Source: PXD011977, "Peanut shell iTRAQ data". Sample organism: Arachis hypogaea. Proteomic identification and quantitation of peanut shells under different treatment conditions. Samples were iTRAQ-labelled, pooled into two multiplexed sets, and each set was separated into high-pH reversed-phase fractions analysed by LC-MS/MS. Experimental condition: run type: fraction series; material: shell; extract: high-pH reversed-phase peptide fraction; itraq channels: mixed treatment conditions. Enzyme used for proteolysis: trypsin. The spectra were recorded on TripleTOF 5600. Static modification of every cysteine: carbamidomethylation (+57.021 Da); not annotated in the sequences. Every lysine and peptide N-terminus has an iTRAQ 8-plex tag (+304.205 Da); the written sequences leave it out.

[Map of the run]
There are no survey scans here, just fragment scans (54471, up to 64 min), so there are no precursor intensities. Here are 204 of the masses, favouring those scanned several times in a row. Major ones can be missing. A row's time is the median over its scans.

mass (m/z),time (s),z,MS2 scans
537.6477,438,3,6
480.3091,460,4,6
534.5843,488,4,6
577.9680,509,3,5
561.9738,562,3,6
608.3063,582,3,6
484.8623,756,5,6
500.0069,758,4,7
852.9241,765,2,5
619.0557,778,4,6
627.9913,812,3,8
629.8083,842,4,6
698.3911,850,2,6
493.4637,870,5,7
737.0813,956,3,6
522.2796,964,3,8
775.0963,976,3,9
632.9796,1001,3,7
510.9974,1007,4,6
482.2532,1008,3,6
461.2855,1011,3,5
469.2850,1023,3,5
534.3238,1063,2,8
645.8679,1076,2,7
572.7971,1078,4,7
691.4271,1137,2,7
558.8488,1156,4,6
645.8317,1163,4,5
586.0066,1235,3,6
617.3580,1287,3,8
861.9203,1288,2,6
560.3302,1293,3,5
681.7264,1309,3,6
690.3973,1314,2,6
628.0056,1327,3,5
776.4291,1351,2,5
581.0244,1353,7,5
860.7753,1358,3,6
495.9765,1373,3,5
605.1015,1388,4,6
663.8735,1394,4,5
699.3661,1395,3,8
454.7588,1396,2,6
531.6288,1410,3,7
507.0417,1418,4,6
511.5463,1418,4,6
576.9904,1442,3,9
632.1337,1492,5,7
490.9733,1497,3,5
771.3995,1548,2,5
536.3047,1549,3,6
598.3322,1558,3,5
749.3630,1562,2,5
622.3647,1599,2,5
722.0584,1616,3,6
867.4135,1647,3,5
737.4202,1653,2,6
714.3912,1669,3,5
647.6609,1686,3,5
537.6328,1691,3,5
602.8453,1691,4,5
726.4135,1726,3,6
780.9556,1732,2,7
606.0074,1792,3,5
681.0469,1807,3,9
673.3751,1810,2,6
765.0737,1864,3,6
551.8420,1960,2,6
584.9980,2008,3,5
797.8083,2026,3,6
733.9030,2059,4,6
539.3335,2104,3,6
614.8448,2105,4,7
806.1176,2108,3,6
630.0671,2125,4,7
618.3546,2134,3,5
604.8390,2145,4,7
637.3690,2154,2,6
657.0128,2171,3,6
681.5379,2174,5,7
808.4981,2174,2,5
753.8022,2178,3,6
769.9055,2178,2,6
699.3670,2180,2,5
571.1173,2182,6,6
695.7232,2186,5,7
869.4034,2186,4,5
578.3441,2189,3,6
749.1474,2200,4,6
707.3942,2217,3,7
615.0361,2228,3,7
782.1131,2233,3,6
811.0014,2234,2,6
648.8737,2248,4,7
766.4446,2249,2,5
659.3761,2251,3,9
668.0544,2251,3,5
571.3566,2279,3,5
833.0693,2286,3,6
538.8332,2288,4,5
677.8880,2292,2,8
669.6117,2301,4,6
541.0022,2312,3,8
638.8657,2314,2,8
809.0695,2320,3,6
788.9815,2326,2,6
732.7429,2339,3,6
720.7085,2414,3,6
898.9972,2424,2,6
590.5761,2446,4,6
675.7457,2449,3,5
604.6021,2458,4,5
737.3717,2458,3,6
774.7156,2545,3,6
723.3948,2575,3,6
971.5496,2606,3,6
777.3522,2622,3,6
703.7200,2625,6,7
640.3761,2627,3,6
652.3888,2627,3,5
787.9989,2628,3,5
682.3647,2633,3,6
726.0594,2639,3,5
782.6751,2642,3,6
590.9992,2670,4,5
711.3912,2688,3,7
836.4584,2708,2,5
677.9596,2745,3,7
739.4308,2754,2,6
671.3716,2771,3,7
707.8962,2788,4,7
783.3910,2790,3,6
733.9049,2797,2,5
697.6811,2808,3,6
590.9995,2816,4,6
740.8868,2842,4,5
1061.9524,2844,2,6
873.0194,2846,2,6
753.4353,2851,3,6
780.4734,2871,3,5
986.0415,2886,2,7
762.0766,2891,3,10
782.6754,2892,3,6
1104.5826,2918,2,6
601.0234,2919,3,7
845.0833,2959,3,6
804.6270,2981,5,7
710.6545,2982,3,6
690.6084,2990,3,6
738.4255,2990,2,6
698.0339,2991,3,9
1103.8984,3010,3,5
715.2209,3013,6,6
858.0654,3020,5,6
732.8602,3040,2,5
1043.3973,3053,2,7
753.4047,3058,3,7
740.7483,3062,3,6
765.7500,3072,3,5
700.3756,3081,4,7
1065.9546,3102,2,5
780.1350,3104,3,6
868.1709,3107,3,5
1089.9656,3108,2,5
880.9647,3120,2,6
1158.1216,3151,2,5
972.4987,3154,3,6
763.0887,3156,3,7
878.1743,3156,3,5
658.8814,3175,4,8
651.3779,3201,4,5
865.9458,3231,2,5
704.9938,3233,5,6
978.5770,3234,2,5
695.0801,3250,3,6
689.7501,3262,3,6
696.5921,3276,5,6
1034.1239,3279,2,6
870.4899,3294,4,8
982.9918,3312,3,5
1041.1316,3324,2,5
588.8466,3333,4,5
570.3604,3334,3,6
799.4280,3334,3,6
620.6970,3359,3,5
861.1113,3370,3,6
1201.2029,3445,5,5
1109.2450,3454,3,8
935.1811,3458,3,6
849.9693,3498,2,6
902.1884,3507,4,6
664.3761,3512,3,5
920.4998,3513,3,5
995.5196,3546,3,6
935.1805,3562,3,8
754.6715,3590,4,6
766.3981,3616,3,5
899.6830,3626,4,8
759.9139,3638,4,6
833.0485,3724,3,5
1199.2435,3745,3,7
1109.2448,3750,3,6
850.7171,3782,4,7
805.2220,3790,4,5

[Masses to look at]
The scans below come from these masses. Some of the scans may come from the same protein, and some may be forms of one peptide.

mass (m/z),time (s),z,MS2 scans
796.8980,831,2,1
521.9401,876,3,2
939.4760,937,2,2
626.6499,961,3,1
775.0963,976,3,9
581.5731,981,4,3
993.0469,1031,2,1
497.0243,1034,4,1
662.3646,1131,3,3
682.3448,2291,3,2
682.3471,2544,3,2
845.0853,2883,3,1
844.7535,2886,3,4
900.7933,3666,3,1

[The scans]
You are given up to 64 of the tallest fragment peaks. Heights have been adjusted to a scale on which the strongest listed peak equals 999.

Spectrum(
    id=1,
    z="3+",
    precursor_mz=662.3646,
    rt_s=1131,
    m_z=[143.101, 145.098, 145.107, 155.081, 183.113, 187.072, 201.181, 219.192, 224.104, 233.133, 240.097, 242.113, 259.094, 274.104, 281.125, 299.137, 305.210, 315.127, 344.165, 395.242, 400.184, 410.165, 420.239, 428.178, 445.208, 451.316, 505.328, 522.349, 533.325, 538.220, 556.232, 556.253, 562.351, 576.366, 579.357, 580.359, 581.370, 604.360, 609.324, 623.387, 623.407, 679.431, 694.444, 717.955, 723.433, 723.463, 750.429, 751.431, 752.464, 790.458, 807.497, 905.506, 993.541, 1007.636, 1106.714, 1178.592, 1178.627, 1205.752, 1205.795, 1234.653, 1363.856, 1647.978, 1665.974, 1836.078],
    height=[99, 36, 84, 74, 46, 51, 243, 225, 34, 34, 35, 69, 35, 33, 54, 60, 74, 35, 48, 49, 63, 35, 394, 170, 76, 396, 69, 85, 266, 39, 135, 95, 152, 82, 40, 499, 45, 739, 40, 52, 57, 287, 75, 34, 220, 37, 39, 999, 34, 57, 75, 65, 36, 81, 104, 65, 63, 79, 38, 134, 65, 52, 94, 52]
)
Leading candidate: DLAFPGSGEQVEK (99%)
From: Allergen Ara h 1, clone P17 (P43237)
Labelled peaks: 751.431 [b4] | 604.360 [b3] | 580.359 [y2] | 451.316 [y1] | 420.239 [b1] | 679.431 [y3] | 533.325 [b2] | 723.433 [a4] | 428.178 [int PGSGE] | 562.351 [y2-H2O] | 556.232 [int PGSGEQ] | 1234.653 [y9] | 576.366 [a3] | 807.497 [y4] | 155.081 [int PG] | 305.210 [intact tag] | 242.113 [int PGS] | 505.328 [a2] | 1178.592 [b9] | 905.506 [b6] | 299.137 [int PGSG] | 790.458 [y4-NH3] | 187.072 [int GE] | 395.242 [y4-H2O 2+] | 609.324 [y9-NH3 2+] | 993.541 [y6] | 315.127 [int GEQ] | 224.104 [int PGS-H2O] | 274.104 [int SGE]

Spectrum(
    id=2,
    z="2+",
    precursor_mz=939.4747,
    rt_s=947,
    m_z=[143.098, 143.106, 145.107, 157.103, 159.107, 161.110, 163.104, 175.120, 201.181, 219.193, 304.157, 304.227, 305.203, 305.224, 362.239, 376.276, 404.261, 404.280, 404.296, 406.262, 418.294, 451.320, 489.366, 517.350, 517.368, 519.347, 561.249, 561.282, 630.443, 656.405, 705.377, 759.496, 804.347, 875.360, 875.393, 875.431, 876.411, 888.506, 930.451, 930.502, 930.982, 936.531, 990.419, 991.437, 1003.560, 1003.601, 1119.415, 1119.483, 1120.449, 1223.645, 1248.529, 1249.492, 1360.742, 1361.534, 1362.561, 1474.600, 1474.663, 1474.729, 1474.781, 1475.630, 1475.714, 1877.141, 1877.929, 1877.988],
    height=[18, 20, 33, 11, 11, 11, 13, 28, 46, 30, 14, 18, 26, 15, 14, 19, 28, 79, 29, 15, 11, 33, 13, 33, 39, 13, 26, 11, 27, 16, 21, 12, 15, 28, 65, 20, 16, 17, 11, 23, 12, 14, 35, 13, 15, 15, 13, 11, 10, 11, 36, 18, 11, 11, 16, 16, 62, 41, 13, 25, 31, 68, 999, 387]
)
Leading candidate: VLLEEN[Deamidated]AGGEQEER (90%)
From: Allergen Ara h 1, clone P17 (P43237)
Labelled peaks: 1877.929 [prec] | 404.280 [b1] | 875.393 [y8] | 1474.663 [y13] | 517.368 [b2] | 990.419 [y9] | 175.120 [y1] | 630.443 [b3] | 1003.560 [b6] | 804.347 [y7] | 304.157 [y2] | 489.366 [a2] | 759.496 [b4] | 930.451 [prec-H2O 2+]

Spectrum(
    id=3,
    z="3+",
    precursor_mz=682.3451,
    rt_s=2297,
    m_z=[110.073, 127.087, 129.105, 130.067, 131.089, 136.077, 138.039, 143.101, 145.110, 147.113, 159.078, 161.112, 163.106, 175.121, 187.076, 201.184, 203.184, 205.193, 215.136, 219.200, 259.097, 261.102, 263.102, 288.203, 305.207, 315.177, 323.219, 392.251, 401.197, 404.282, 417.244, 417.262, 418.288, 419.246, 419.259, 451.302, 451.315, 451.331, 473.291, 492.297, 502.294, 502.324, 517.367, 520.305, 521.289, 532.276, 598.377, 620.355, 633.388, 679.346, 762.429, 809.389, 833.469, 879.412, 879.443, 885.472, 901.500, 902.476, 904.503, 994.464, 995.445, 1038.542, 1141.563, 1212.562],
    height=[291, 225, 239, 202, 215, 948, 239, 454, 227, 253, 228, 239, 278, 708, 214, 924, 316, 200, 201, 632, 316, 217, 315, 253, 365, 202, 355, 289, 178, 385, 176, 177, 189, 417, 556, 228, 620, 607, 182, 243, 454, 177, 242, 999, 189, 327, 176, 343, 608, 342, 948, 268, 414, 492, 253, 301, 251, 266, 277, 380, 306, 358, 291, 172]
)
Leading candidate: NTLEAAFN[Deamidated]AEFN[Deamidated]EIR (98%)
From: Allergen Ara h 1, clone P17 (P43237)
Labelled peaks: 520.305 [b2] | 762.429 [b4] | 175.121 [y1] | 633.388 [b3] | 419.259 [b1] | 879.412 [y7] | 502.294 [b2-H2O] | 833.469 [b5] | 994.464 [y8] | 679.346 [y5] | 532.276 [y4] | 904.503 [b6] | 288.203 [y2] | 417.244 [y3] | 1212.562 [y10]

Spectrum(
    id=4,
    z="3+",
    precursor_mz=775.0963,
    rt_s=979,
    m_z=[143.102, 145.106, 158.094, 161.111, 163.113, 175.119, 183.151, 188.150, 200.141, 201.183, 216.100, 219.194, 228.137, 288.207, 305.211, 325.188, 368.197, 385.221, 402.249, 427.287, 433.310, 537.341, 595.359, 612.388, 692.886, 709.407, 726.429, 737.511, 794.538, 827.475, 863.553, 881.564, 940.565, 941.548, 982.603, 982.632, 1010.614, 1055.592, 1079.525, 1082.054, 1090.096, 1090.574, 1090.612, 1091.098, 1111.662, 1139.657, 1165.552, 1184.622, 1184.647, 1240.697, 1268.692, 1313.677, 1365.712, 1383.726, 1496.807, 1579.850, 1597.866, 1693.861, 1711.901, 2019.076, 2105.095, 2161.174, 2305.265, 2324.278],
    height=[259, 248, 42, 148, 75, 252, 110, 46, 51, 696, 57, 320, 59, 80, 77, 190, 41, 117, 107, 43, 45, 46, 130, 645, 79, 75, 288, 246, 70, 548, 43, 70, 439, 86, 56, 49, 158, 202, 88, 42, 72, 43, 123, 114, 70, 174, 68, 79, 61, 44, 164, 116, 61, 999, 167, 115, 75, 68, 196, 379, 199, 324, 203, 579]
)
Leading candidate: KGSEEEDITNPINLR (99%)
From: Allergen Ara h 1, clone P17 (P43237)
Labelled peaks: 1383.726 [b7] | 612.388 [y5] | 827.475 [y7] | 940.565 [y8] | 2019.076 [b13-NH3] | 726.429 [y6] | 175.119 [y1] | 737.511 [b1] | 1055.592 [y9] | 1711.901 [b10] | 325.188 [int NPI] | 1139.657 [b5] | 1496.807 [b8] | 1268.692 [b6] | 1010.614 [b4] | 595.359 [y5-NH3] | 385.221 [y3-NH3] | 1313.677 [y11] | 1579.850 [b9-H2O] | 402.249 [y3] | 288.207 [y2] | 1184.622 [y10] | 709.407 [y6-NH3] | 1597.866 [b9] | 1111.662 [a5] | 881.564 [b3] | 794.538 [b2] | 1693.861 [b10-H2O] | 1365.712 [b7-H2O] | 228.137 [int IN] | 216.100 [int TN] | 200.141 [int IN-CO] | 1240.697 [a6] | 863.553 [b3-H2O] | 158.094 [y1-NH3]

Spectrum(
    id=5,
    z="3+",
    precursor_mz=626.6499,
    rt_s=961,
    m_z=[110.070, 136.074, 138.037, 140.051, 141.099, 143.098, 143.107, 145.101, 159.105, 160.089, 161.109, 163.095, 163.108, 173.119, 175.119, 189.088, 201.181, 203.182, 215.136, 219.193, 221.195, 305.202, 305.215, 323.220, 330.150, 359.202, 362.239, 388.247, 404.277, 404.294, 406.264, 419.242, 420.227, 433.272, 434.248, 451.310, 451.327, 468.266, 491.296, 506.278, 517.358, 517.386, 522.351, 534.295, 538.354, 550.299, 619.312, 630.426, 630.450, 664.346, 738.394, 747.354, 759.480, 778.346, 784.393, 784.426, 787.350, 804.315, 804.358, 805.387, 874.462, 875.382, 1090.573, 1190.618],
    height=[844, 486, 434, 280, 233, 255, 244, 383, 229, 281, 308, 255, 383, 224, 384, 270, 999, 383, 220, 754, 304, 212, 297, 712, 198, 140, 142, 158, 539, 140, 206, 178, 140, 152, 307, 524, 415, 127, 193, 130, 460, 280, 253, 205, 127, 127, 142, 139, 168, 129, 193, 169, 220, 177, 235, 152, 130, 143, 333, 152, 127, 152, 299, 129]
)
The same neutral mass as scan 2, in a different charge state and at about the same time. Shared peaks include that scan's b1, b2, b3, b4, y1, y7 and y8.
Leading candidate: VLLEEN[Deamidated]AGGEQEER (60%); or VLLEENAGGEQEER as its M+1 isotope (5%)
Deamidation and a 13C precursor both add about 1 Da.
From: Allergen Ara h 1, clone P17 (P43237), if the peptide is right
Labelled peaks (first sequence): 404.277 [b1] | 517.358 [b2] | 175.119 [y1] | 804.358 [y7] | 759.480 [b4] | 630.450 [b3] | 875.382 [y8]

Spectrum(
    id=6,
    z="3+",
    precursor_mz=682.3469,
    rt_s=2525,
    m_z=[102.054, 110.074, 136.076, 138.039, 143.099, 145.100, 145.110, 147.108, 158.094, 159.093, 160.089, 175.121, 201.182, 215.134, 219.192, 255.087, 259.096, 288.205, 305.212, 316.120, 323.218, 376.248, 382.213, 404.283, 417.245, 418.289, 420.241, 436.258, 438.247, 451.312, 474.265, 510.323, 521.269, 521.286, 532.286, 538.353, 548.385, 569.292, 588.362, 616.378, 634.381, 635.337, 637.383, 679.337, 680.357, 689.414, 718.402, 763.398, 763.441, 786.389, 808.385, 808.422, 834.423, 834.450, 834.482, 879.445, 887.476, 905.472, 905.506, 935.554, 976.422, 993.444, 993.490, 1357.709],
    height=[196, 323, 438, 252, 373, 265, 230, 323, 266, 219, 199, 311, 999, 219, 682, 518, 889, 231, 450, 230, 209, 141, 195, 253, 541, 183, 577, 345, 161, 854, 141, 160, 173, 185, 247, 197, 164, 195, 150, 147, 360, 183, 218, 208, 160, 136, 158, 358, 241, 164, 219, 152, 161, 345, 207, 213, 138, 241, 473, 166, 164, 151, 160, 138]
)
The same precursor as scan 3, but 4 min later. A modification may sit on another residue here, which would move the fragments between the two sites. The peaks in common include that scan's y1, y2, y3 and y5.
Leading candidate: N[Deamidated]TLEAAFNAEFN[Deamidated]EIR (99%)
From: Allergen Ara h 1, clone P17 (P43237)
Labelled peaks: 420.241 [b1] | 417.245 [y3] | 305.212 [intact tag] | 634.381 [b3] | 834.450 [b5] | 175.121 [y1] | 158.094 [y1-NH3] | 905.472 [b6] | 288.205 [y2] | 808.385 [y6] | 679.337 [y5] | 102.054 [Imm-E] | 521.286 [b2] | 976.422 [y8-NH3] | 993.444 [y8] | 887.476 [b6-H2O]

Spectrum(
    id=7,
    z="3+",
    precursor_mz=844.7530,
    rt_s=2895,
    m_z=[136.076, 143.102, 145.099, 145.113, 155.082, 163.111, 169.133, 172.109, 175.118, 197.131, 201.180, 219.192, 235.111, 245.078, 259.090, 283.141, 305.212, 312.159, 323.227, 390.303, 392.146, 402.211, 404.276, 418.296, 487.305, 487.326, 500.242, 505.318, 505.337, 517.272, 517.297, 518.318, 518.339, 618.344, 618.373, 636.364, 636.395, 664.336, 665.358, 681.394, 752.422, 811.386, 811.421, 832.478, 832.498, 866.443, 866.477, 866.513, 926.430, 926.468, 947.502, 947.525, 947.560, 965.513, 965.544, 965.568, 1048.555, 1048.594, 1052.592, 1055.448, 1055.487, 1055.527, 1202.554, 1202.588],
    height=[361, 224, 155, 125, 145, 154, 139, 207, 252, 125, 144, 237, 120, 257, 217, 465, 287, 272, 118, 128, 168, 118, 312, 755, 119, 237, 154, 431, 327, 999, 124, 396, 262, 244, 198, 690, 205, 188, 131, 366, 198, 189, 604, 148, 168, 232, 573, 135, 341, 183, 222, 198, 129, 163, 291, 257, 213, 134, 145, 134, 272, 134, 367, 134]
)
Leading candidate: ISMPVN[Deamidated]TPGQFEDFFPASSR (98%)
From: Allergen Ara h 1, clone P17 (P43237)
Labelled peaks: 517.272 [y5] | 418.296 [b1] | 636.364 [b3] | 811.421 [y7] | 283.141 [int PGQ] | 1202.554 [y10] | 926.430 [y8] | 505.337 [b2] | 305.212 [intact tag] | 1055.487 [y9] | 175.118 [y1] | 487.326 [b2-H2O] | 1048.555 [b7] | 947.525 [b6] | 664.336 [y6] | 392.146 [int FED] | 832.498 [b5] | 500.242 [y5-NH3] | 390.303 [a1] | 402.211 [y4-H2O]

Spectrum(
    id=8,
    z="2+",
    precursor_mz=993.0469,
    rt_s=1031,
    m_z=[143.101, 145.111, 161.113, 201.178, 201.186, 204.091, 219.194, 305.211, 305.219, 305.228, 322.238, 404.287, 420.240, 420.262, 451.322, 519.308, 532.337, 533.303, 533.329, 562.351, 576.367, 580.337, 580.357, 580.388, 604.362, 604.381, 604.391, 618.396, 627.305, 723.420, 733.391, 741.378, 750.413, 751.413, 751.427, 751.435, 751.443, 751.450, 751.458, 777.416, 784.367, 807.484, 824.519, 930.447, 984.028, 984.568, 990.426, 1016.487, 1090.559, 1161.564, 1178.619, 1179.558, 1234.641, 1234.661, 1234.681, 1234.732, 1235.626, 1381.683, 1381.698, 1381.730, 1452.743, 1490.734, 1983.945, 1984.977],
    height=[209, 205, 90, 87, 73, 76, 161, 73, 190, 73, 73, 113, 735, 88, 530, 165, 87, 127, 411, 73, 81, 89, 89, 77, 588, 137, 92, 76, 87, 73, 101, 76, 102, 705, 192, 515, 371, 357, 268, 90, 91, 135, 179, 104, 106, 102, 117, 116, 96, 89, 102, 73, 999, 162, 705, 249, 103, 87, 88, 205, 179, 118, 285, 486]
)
The same neutral mass as scan 1, in a different charge state, but 2 min earlier. Shared peaks include that scan's b1, b2, b3, b4, y1, y2, y4 and y9.
Leading candidate: DLAFPGSGEQVEK (99%)
From: Allergen Ara h 1, clone P17 (P43237)
Labelled peaks: 420.240 [b1] | 604.362 [b3] | 451.322 [y1] | 533.329 [b2] | 1381.730 [y10] | 751.427 [b4] | 1452.743 [y11] | 1234.661 [y9] | 807.484 [y4] | 984.028 [prec-H2O 2+] | 1178.619 [b9] | 580.357 [y2] | 576.367 [a3] | 305.211 [intact tag] | 562.351 [y2-H2O]

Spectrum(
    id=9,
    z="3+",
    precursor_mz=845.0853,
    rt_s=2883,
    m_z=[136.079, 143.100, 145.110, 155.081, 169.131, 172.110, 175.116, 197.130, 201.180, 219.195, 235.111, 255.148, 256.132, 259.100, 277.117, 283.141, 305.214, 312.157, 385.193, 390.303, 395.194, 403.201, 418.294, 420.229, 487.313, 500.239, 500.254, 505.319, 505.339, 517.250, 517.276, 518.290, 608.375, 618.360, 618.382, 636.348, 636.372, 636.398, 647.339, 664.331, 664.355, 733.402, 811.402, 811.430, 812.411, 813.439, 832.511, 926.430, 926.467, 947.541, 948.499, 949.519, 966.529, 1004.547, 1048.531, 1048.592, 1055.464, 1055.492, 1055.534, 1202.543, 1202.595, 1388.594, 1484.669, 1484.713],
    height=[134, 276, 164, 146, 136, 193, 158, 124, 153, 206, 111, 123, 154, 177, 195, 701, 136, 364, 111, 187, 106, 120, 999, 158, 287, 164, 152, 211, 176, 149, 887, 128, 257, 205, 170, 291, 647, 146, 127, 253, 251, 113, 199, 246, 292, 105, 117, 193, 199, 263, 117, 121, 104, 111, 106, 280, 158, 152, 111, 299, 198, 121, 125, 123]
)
Leading candidate: ISMPVN[Deamidated]TPGQFEDFFPASSR as its M+1 isotope (80%); or ISMPVNTPGQ[Deamidated]FEDFFPASSR as its M+1 isotope (5%)
From: Allergen Ara h 1, clone P17 (P43237)
Labelled peaks (first sequence): 418.294 [b1] | 517.276 [y5] | 283.141 [int PGQ] | 636.372 [b3] | 1202.543 [y10] | 812.411 [y7 iso1] | 487.313 [b2-H2O] | 608.375 [a3] | 664.331 [y6] | 505.319 [b2] | 618.360 [b3-H2O] | 811.402 [y7] | 926.430 [y8] | 390.303 [a1] | 500.239 [y5-NH3] | 175.116 [y1] | 1055.492 [y9] | 1484.669 [y13] | 403.201 [y4-NH3]

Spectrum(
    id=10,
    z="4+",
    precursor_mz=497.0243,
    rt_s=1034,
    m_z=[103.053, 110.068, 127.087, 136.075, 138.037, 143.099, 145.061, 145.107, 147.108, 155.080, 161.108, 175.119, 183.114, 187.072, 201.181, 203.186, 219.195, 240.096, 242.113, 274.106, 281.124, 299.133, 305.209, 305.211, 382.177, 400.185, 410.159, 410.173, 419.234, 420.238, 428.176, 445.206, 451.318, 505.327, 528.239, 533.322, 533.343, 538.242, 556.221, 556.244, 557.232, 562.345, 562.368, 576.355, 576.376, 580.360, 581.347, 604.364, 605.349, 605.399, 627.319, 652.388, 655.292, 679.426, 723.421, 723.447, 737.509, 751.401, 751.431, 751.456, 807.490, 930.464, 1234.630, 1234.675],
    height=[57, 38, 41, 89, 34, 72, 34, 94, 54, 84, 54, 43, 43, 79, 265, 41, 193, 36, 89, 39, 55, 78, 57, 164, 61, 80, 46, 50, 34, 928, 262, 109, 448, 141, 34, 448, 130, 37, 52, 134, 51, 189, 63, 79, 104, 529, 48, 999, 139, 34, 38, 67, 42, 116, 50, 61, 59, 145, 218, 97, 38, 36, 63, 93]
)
Same neutral mass as scan 1, at another charge, but 2 min earlier. Shared peaks include scan 1's b2, b3, b4, y1, y2, y3, y4 and y9.
Leading candidate: DLAFPGSGEQVEK (99%)
From: Allergen Ara h 1, clone P17 (P43237)
Labelled peaks: 604.364 [b3] | 420.238 [b1] | 580.360 [y2] | 451.318 [y1] | 533.322 [b2] | 428.176 [int PGSGE] | 751.431 [b4] | 562.345 [y2-H2O] | 305.211 [intact tag] | 505.327 [a2] | 679.426 [y3] | 576.376 [a3] | 1234.675 [y9] | 242.113 [int PGS] | 155.080 [int PG] | 187.072 [int GE] | 299.133 [int PGSG] | 127.087 [int PG-CO] | 274.106 [int SGE] | 807.490 [y4] | 145.061 [int GS]

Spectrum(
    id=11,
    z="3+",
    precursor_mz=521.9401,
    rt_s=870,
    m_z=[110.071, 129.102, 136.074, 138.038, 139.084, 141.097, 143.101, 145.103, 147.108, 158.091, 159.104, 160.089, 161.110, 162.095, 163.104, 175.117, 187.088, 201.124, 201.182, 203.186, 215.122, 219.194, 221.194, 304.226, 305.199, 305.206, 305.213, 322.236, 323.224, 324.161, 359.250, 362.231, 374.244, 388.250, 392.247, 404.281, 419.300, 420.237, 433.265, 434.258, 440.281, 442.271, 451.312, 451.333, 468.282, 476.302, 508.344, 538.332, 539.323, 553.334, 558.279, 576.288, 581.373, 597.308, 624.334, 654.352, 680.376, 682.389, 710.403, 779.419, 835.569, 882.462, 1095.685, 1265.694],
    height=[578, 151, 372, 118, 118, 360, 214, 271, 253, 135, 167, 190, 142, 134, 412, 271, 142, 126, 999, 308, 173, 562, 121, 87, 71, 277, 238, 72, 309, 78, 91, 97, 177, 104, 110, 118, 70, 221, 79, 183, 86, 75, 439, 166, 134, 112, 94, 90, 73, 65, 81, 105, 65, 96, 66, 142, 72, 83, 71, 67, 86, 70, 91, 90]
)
Leading candidate: SFN[Deamidated]LDEGHALR (40%)
From: Allergen Ara h 1, clone P17 (P43237), if the peptide is right
Labelled peaks: 110.071 [Imm-H] | 175.117 [y1] | 654.352 [b3] | 158.091 [y1-NH3] | 392.247 [b1] | 359.250 [y3] | 539.323 [b2] | 882.462 [b5] | 553.334 [y5]

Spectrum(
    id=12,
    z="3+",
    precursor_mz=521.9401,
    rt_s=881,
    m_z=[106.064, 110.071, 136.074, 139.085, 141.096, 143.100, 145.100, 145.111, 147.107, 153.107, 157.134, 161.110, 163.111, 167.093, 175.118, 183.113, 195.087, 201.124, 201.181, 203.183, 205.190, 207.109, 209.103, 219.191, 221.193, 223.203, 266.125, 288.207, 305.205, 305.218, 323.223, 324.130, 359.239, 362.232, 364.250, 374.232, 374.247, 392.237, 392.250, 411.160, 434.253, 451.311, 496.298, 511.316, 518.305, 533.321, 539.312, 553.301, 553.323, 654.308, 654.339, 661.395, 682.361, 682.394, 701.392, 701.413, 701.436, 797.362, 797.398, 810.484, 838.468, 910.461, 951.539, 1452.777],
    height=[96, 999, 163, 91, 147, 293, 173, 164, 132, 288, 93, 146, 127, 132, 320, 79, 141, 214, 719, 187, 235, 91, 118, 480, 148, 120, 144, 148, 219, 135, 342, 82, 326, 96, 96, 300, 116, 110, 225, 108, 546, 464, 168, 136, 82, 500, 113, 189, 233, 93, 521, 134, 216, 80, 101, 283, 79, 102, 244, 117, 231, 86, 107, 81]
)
Leading candidate: SFN[Deamidated]LDEGHALR (99%)
From: Allergen Ara h 1, clone P17 (P43237)
Labelled peaks: 110.071 [Imm-H] | 654.339 [b3] | 359.239 [y3] | 175.118 [y1] | 553.323 [y5] | 682.361 [y6] | 496.298 [y4] | 266.125 [int GHA] | 511.316 [a2] | 539.312 [b2] | 364.250 [a1] | 324.130 [int EGH]

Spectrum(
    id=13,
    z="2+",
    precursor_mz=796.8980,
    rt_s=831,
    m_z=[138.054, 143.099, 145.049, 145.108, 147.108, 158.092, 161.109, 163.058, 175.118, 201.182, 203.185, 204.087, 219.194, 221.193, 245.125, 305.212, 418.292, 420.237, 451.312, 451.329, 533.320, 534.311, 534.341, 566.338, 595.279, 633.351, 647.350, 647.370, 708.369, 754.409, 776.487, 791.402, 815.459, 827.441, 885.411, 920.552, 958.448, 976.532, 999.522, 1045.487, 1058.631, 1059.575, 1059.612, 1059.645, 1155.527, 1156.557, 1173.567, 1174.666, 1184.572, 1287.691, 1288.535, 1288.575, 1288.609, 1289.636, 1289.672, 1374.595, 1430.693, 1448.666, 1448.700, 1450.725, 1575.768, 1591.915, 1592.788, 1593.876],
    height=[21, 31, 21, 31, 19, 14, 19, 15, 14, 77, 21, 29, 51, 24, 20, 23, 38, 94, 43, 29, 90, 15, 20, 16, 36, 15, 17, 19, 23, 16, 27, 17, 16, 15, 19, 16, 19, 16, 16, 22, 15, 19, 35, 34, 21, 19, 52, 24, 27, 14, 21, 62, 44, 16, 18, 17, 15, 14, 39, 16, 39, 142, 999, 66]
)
Leading candidate: DQSSYLQ[Deamidated]GFSR (85%)
From: Allergen Ara h 1, clone P17 (P43237)
Labelled peaks: 420.237 [b1] | 1173.567 [y10] | 595.279 [y5] | 1184.572 [b8] | 305.212 [intact tag] | 708.369 [y6] | 1045.487 [y9] | 1155.527 [y10-H2O] | 245.125 [y2-NH3] | 958.448 [y8] | 885.411 [b5] | 158.092 [y1-NH3] | 175.118 [y1]

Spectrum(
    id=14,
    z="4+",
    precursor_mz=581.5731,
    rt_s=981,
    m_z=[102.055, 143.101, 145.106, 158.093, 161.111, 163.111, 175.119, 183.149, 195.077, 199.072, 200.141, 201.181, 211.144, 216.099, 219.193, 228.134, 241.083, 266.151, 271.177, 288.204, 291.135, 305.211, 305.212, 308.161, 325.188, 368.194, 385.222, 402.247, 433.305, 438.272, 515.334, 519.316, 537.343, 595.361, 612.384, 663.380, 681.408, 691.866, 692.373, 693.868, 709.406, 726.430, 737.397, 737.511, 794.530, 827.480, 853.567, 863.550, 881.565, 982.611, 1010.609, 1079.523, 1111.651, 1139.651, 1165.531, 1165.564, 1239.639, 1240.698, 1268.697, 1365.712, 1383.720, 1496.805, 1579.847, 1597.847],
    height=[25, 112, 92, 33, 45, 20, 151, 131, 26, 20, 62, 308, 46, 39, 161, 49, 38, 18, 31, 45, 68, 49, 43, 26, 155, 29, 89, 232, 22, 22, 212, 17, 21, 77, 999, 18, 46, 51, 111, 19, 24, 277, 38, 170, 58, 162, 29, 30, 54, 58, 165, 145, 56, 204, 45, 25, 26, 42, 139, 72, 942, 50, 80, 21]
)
Same neutral mass as scan 4, in a different charge state and at about the same time. The peaks in common include scan 4's b8, b9, y1, y2, y3, y5, y6 and y7.
Leading candidate: KGSEEEDITNPINLR (99%)
From: Allergen Ara h 1, clone P17 (P43237)
Labelled peaks: 612.384 [y5] | 1383.720 [b7] | 726.430 [y6] | 402.247 [y3] | 515.334 [y4] | 1139.651 [b5] | 737.511 [b1] | 1010.609 [b4] | 827.480 [y7] | 325.188 [int NPI] | 175.119 [y1] | 1268.697 [b6] | 183.149 [int PI-CO] | 692.373 [b7 2+] | 385.222 [y3-NH3] | 1579.847 [b9-H2O] | 595.361 [y5-NH3] | 1365.712 [b7-H2O] | 200.141 [int IN-CO] | 794.530 [b2] | 982.611 [a4] | 1111.651 [a5] | 881.565 [b3] | 1496.805 [b8] | 228.134 [int IN] | 211.144 [int PI] | 288.204 [y2] | 305.212 [intact tag] | 1240.698 [a6] | 216.099 [int TN] | 158.093 [y1-NH3] | 271.177 [y2-NH3] | 863.550 [b3-H2O] | 853.567 [a3] | 102.055 [Imm-E] | 709.406 [y6-NH3] | 438.272 [int PINL] | 1597.847 [b9]

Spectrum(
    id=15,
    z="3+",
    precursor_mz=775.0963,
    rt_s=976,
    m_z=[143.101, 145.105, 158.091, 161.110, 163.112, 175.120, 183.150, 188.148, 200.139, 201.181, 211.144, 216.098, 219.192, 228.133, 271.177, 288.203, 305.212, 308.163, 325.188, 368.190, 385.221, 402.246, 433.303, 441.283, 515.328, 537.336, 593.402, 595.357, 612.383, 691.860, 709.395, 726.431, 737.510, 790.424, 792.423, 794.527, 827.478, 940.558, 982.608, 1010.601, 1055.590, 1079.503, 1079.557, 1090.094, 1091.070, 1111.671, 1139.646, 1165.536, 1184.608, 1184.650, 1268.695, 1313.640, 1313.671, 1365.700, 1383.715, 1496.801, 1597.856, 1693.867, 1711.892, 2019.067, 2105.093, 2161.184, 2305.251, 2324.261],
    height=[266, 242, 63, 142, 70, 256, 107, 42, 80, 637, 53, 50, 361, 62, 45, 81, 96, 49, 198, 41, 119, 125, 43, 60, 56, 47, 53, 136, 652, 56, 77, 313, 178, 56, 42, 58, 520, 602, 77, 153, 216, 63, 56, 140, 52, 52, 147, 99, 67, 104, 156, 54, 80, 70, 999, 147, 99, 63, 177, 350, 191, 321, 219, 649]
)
Same precursor as scan 4 and at about the same time. Shared peaks include scan 4's y3, y5, y6, y7, y8, y9, y10 and y11.
Leading candidate: KGSEEEDITNPINLR (99%)
From: Allergen Ara h 1, clone P17 (P43237)
Labelled peaks: 1383.715 [b7] | 612.383 [y5] | 940.558 [y8] | 827.478 [y7] | 2019.067 [b13-NH3] | 726.431 [y6] | 175.120 [y1] | 1055.590 [y9] | 325.188 [int NPI] | 737.510 [b1] | 1711.892 [b10] | 1268.695 [b6] | 1010.601 [b4] | 1139.646 [b5] | 1496.801 [b8] | 595.357 [y5-NH3] | 402.246 [y3] | 385.221 [y3-NH3] | 183.150 [int PI-CO] | 1597.856 [b9] | 305.212 [intact tag] | 288.203 [y2] | 1313.671 [y11] | 200.139 [int IN-CO] | 982.608 [a4] | 709.395 [y6-NH3] | 1365.700 [b7-H2O] | 1184.608 [y10] | 1693.867 [b10-H2O] | 158.091 [y1-NH3] | 228.133 [int IN] | 441.283 [b3 2+] | 794.527 [b2] | 515.328 [y4] | 790.424 [b9-H2O 2+] | 211.144 [int PI] | 216.098 [int TN] | 271.177 [y2-NH3]

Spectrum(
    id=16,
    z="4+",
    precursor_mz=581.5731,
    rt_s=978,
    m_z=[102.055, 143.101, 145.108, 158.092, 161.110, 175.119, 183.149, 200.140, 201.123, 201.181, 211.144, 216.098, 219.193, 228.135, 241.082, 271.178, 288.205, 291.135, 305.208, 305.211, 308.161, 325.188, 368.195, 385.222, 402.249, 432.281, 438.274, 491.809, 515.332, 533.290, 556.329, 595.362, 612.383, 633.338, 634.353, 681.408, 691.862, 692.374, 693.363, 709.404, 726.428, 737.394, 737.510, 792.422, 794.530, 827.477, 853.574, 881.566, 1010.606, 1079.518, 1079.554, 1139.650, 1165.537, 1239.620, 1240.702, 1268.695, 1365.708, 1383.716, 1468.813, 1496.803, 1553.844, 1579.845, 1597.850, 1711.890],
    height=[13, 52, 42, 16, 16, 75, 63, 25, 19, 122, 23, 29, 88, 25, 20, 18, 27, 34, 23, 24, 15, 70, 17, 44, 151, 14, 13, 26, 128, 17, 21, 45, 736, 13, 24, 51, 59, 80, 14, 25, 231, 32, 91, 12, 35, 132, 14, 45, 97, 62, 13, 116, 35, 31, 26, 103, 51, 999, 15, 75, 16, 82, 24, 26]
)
Same precursor as scan 14 and at about the same time. The peaks in common include scan 14's b9, y1, y2, y3, y4, y5, y6 and y7.
Leading candidate: KGSEEEDITNPINLR (99%)
From: Allergen Ara h 1, clone P17 (P43237)
Labelled peaks: 1383.716 [b7] | 612.383 [y5] | 726.428 [y6] | 402.249 [y3] | 827.477 [y7] | 515.332 [y4] | 1139.650 [b5] | 1268.695 [b6] | 1010.606 [b4] | 737.510 [b1] | 1579.845 [b9-H2O] | 692.374 [b7 2+] | 1496.803 [b8] | 175.119 [y1] | 325.188 [int NPI] | 183.149 [int PI-CO] | 1365.708 [b7-H2O] | 881.566 [b3] | 595.362 [y5-NH3] | 385.222 [y3-NH3] | 794.530 [b2] | 216.098 [int TN] | 288.205 [y2] | 1240.702 [a6] | 1711.890 [b10] | 709.404 [y6-NH3] | 228.135 [int IN] | 200.140 [int IN-CO] | 1597.850 [b9] | 305.211 [intact tag] | 211.144 [int PI] | 271.178 [y2-NH3] | 158.092 [y1-NH3] | 1468.813 [a8] | 432.281 [b3-H2O 2+] | 853.574 [a3] | 102.055 [Imm-E] | 438.274 [int PINL]

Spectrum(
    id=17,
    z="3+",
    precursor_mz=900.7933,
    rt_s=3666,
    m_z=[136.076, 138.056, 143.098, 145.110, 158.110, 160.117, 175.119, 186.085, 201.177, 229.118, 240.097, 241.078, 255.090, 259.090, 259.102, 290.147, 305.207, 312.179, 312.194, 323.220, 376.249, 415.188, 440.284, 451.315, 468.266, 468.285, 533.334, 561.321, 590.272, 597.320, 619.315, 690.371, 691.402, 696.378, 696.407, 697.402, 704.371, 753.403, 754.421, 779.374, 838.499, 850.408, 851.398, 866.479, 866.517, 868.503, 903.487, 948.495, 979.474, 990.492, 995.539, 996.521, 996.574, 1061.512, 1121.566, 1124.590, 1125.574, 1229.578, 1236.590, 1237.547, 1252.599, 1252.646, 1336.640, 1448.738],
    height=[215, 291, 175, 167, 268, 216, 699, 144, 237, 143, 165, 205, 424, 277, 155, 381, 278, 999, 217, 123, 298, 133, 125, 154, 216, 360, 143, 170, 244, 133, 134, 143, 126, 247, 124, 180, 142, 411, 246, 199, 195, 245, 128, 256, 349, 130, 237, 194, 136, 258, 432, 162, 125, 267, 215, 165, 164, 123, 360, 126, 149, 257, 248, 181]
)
Leading candidate: YLDGLEEQLVDMSSLLYDHR (99%)
From: DUF7906 domain-containing protein (Ahy_A01g001087, A0A445EMB8)
Labelled peaks: 312.179 [y2] | 175.119 [y1] | 995.539 [b6] | 753.403 [b4] | 1236.590 [y10] | 990.492 [y8] | 1252.646 [b8] | 866.479 [b5] | 696.378 [b3] | 590.272 [y4] | 136.076 [Imm-Y] | 838.499 [a5] | 1448.738 [y12] | 1124.590 [b7] | 440.284 [a1]

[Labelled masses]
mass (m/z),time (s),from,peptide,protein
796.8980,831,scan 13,DQSSYLQ[Deamidated]GFSR,"Allergen Ara h 1, clone P17 (P43237)"
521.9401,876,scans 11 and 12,SFN[Deamidated]LDEGHALR,"Allergen Ara h 1, clone P17 (P43237)"
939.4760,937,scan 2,VLLEEN[Deamidated]AGGEQEER,"Allergen Ara h 1, clone P17 (P43237)"
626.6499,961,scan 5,VLLEEN[Deamidated]AGGEQEER (uncertain),"Allergen Ara h 1, clone P17 (P43237), if the peptide is right"
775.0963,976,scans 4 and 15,KGSEEEDITNPINLR,"Allergen Ara h 1, clone P17 (P43237)"
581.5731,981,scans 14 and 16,KGSEEEDITNPINLR,"Allergen Ara h 1, clone P17 (P43237)"
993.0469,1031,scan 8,DLAFPGSGEQVEK,"Allergen Ara h 1, clone P17 (P43237)"
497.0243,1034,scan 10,DLAFPGSGEQVEK,"Allergen Ara h 1, clone P17 (P43237)"
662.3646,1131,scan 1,DLAFPGSGEQVEK,"Allergen Ara h 1, clone P17 (P43237)"
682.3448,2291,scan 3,NTLEAAFN[Deamidated]AEFN[Deamidated]EIR,"Allergen Ara h 1, clone P17 (P43237)"
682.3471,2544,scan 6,N[Deamidated]TLEAAFNAEFN[Deamidated]EIR,"Allergen Ara h 1, clone P17 (P43237)"
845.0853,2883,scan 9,ISMPVN[Deamidated]TPGQFEDFFPASSR as its M+1 isotope (uncertain),"Allergen Ara h 1, clone P17 (P43237)"
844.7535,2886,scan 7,ISMPVN[Deamidated]TPGQFEDFFPASSR,"Allergen Ara h 1, clone P17 (P43237)"
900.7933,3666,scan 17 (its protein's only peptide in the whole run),YLDGLEEQLVDMSSLLYDHR,DUF7906 domain-containing protein (A0A445EMB8) (rests on one peptide)

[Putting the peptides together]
- Scans 1, 2, 3, 4, 6, 7, 8, 9, 10, 12, 13, 14, 15 and 16: 7 peptides of Allergen Ara h 1, clone P17 (P43237). These scans cover residues 249-259, 282-327, 329-342, 379-393 and 555-567 of its 614 residues. Scans 5 and 11 may belong here too.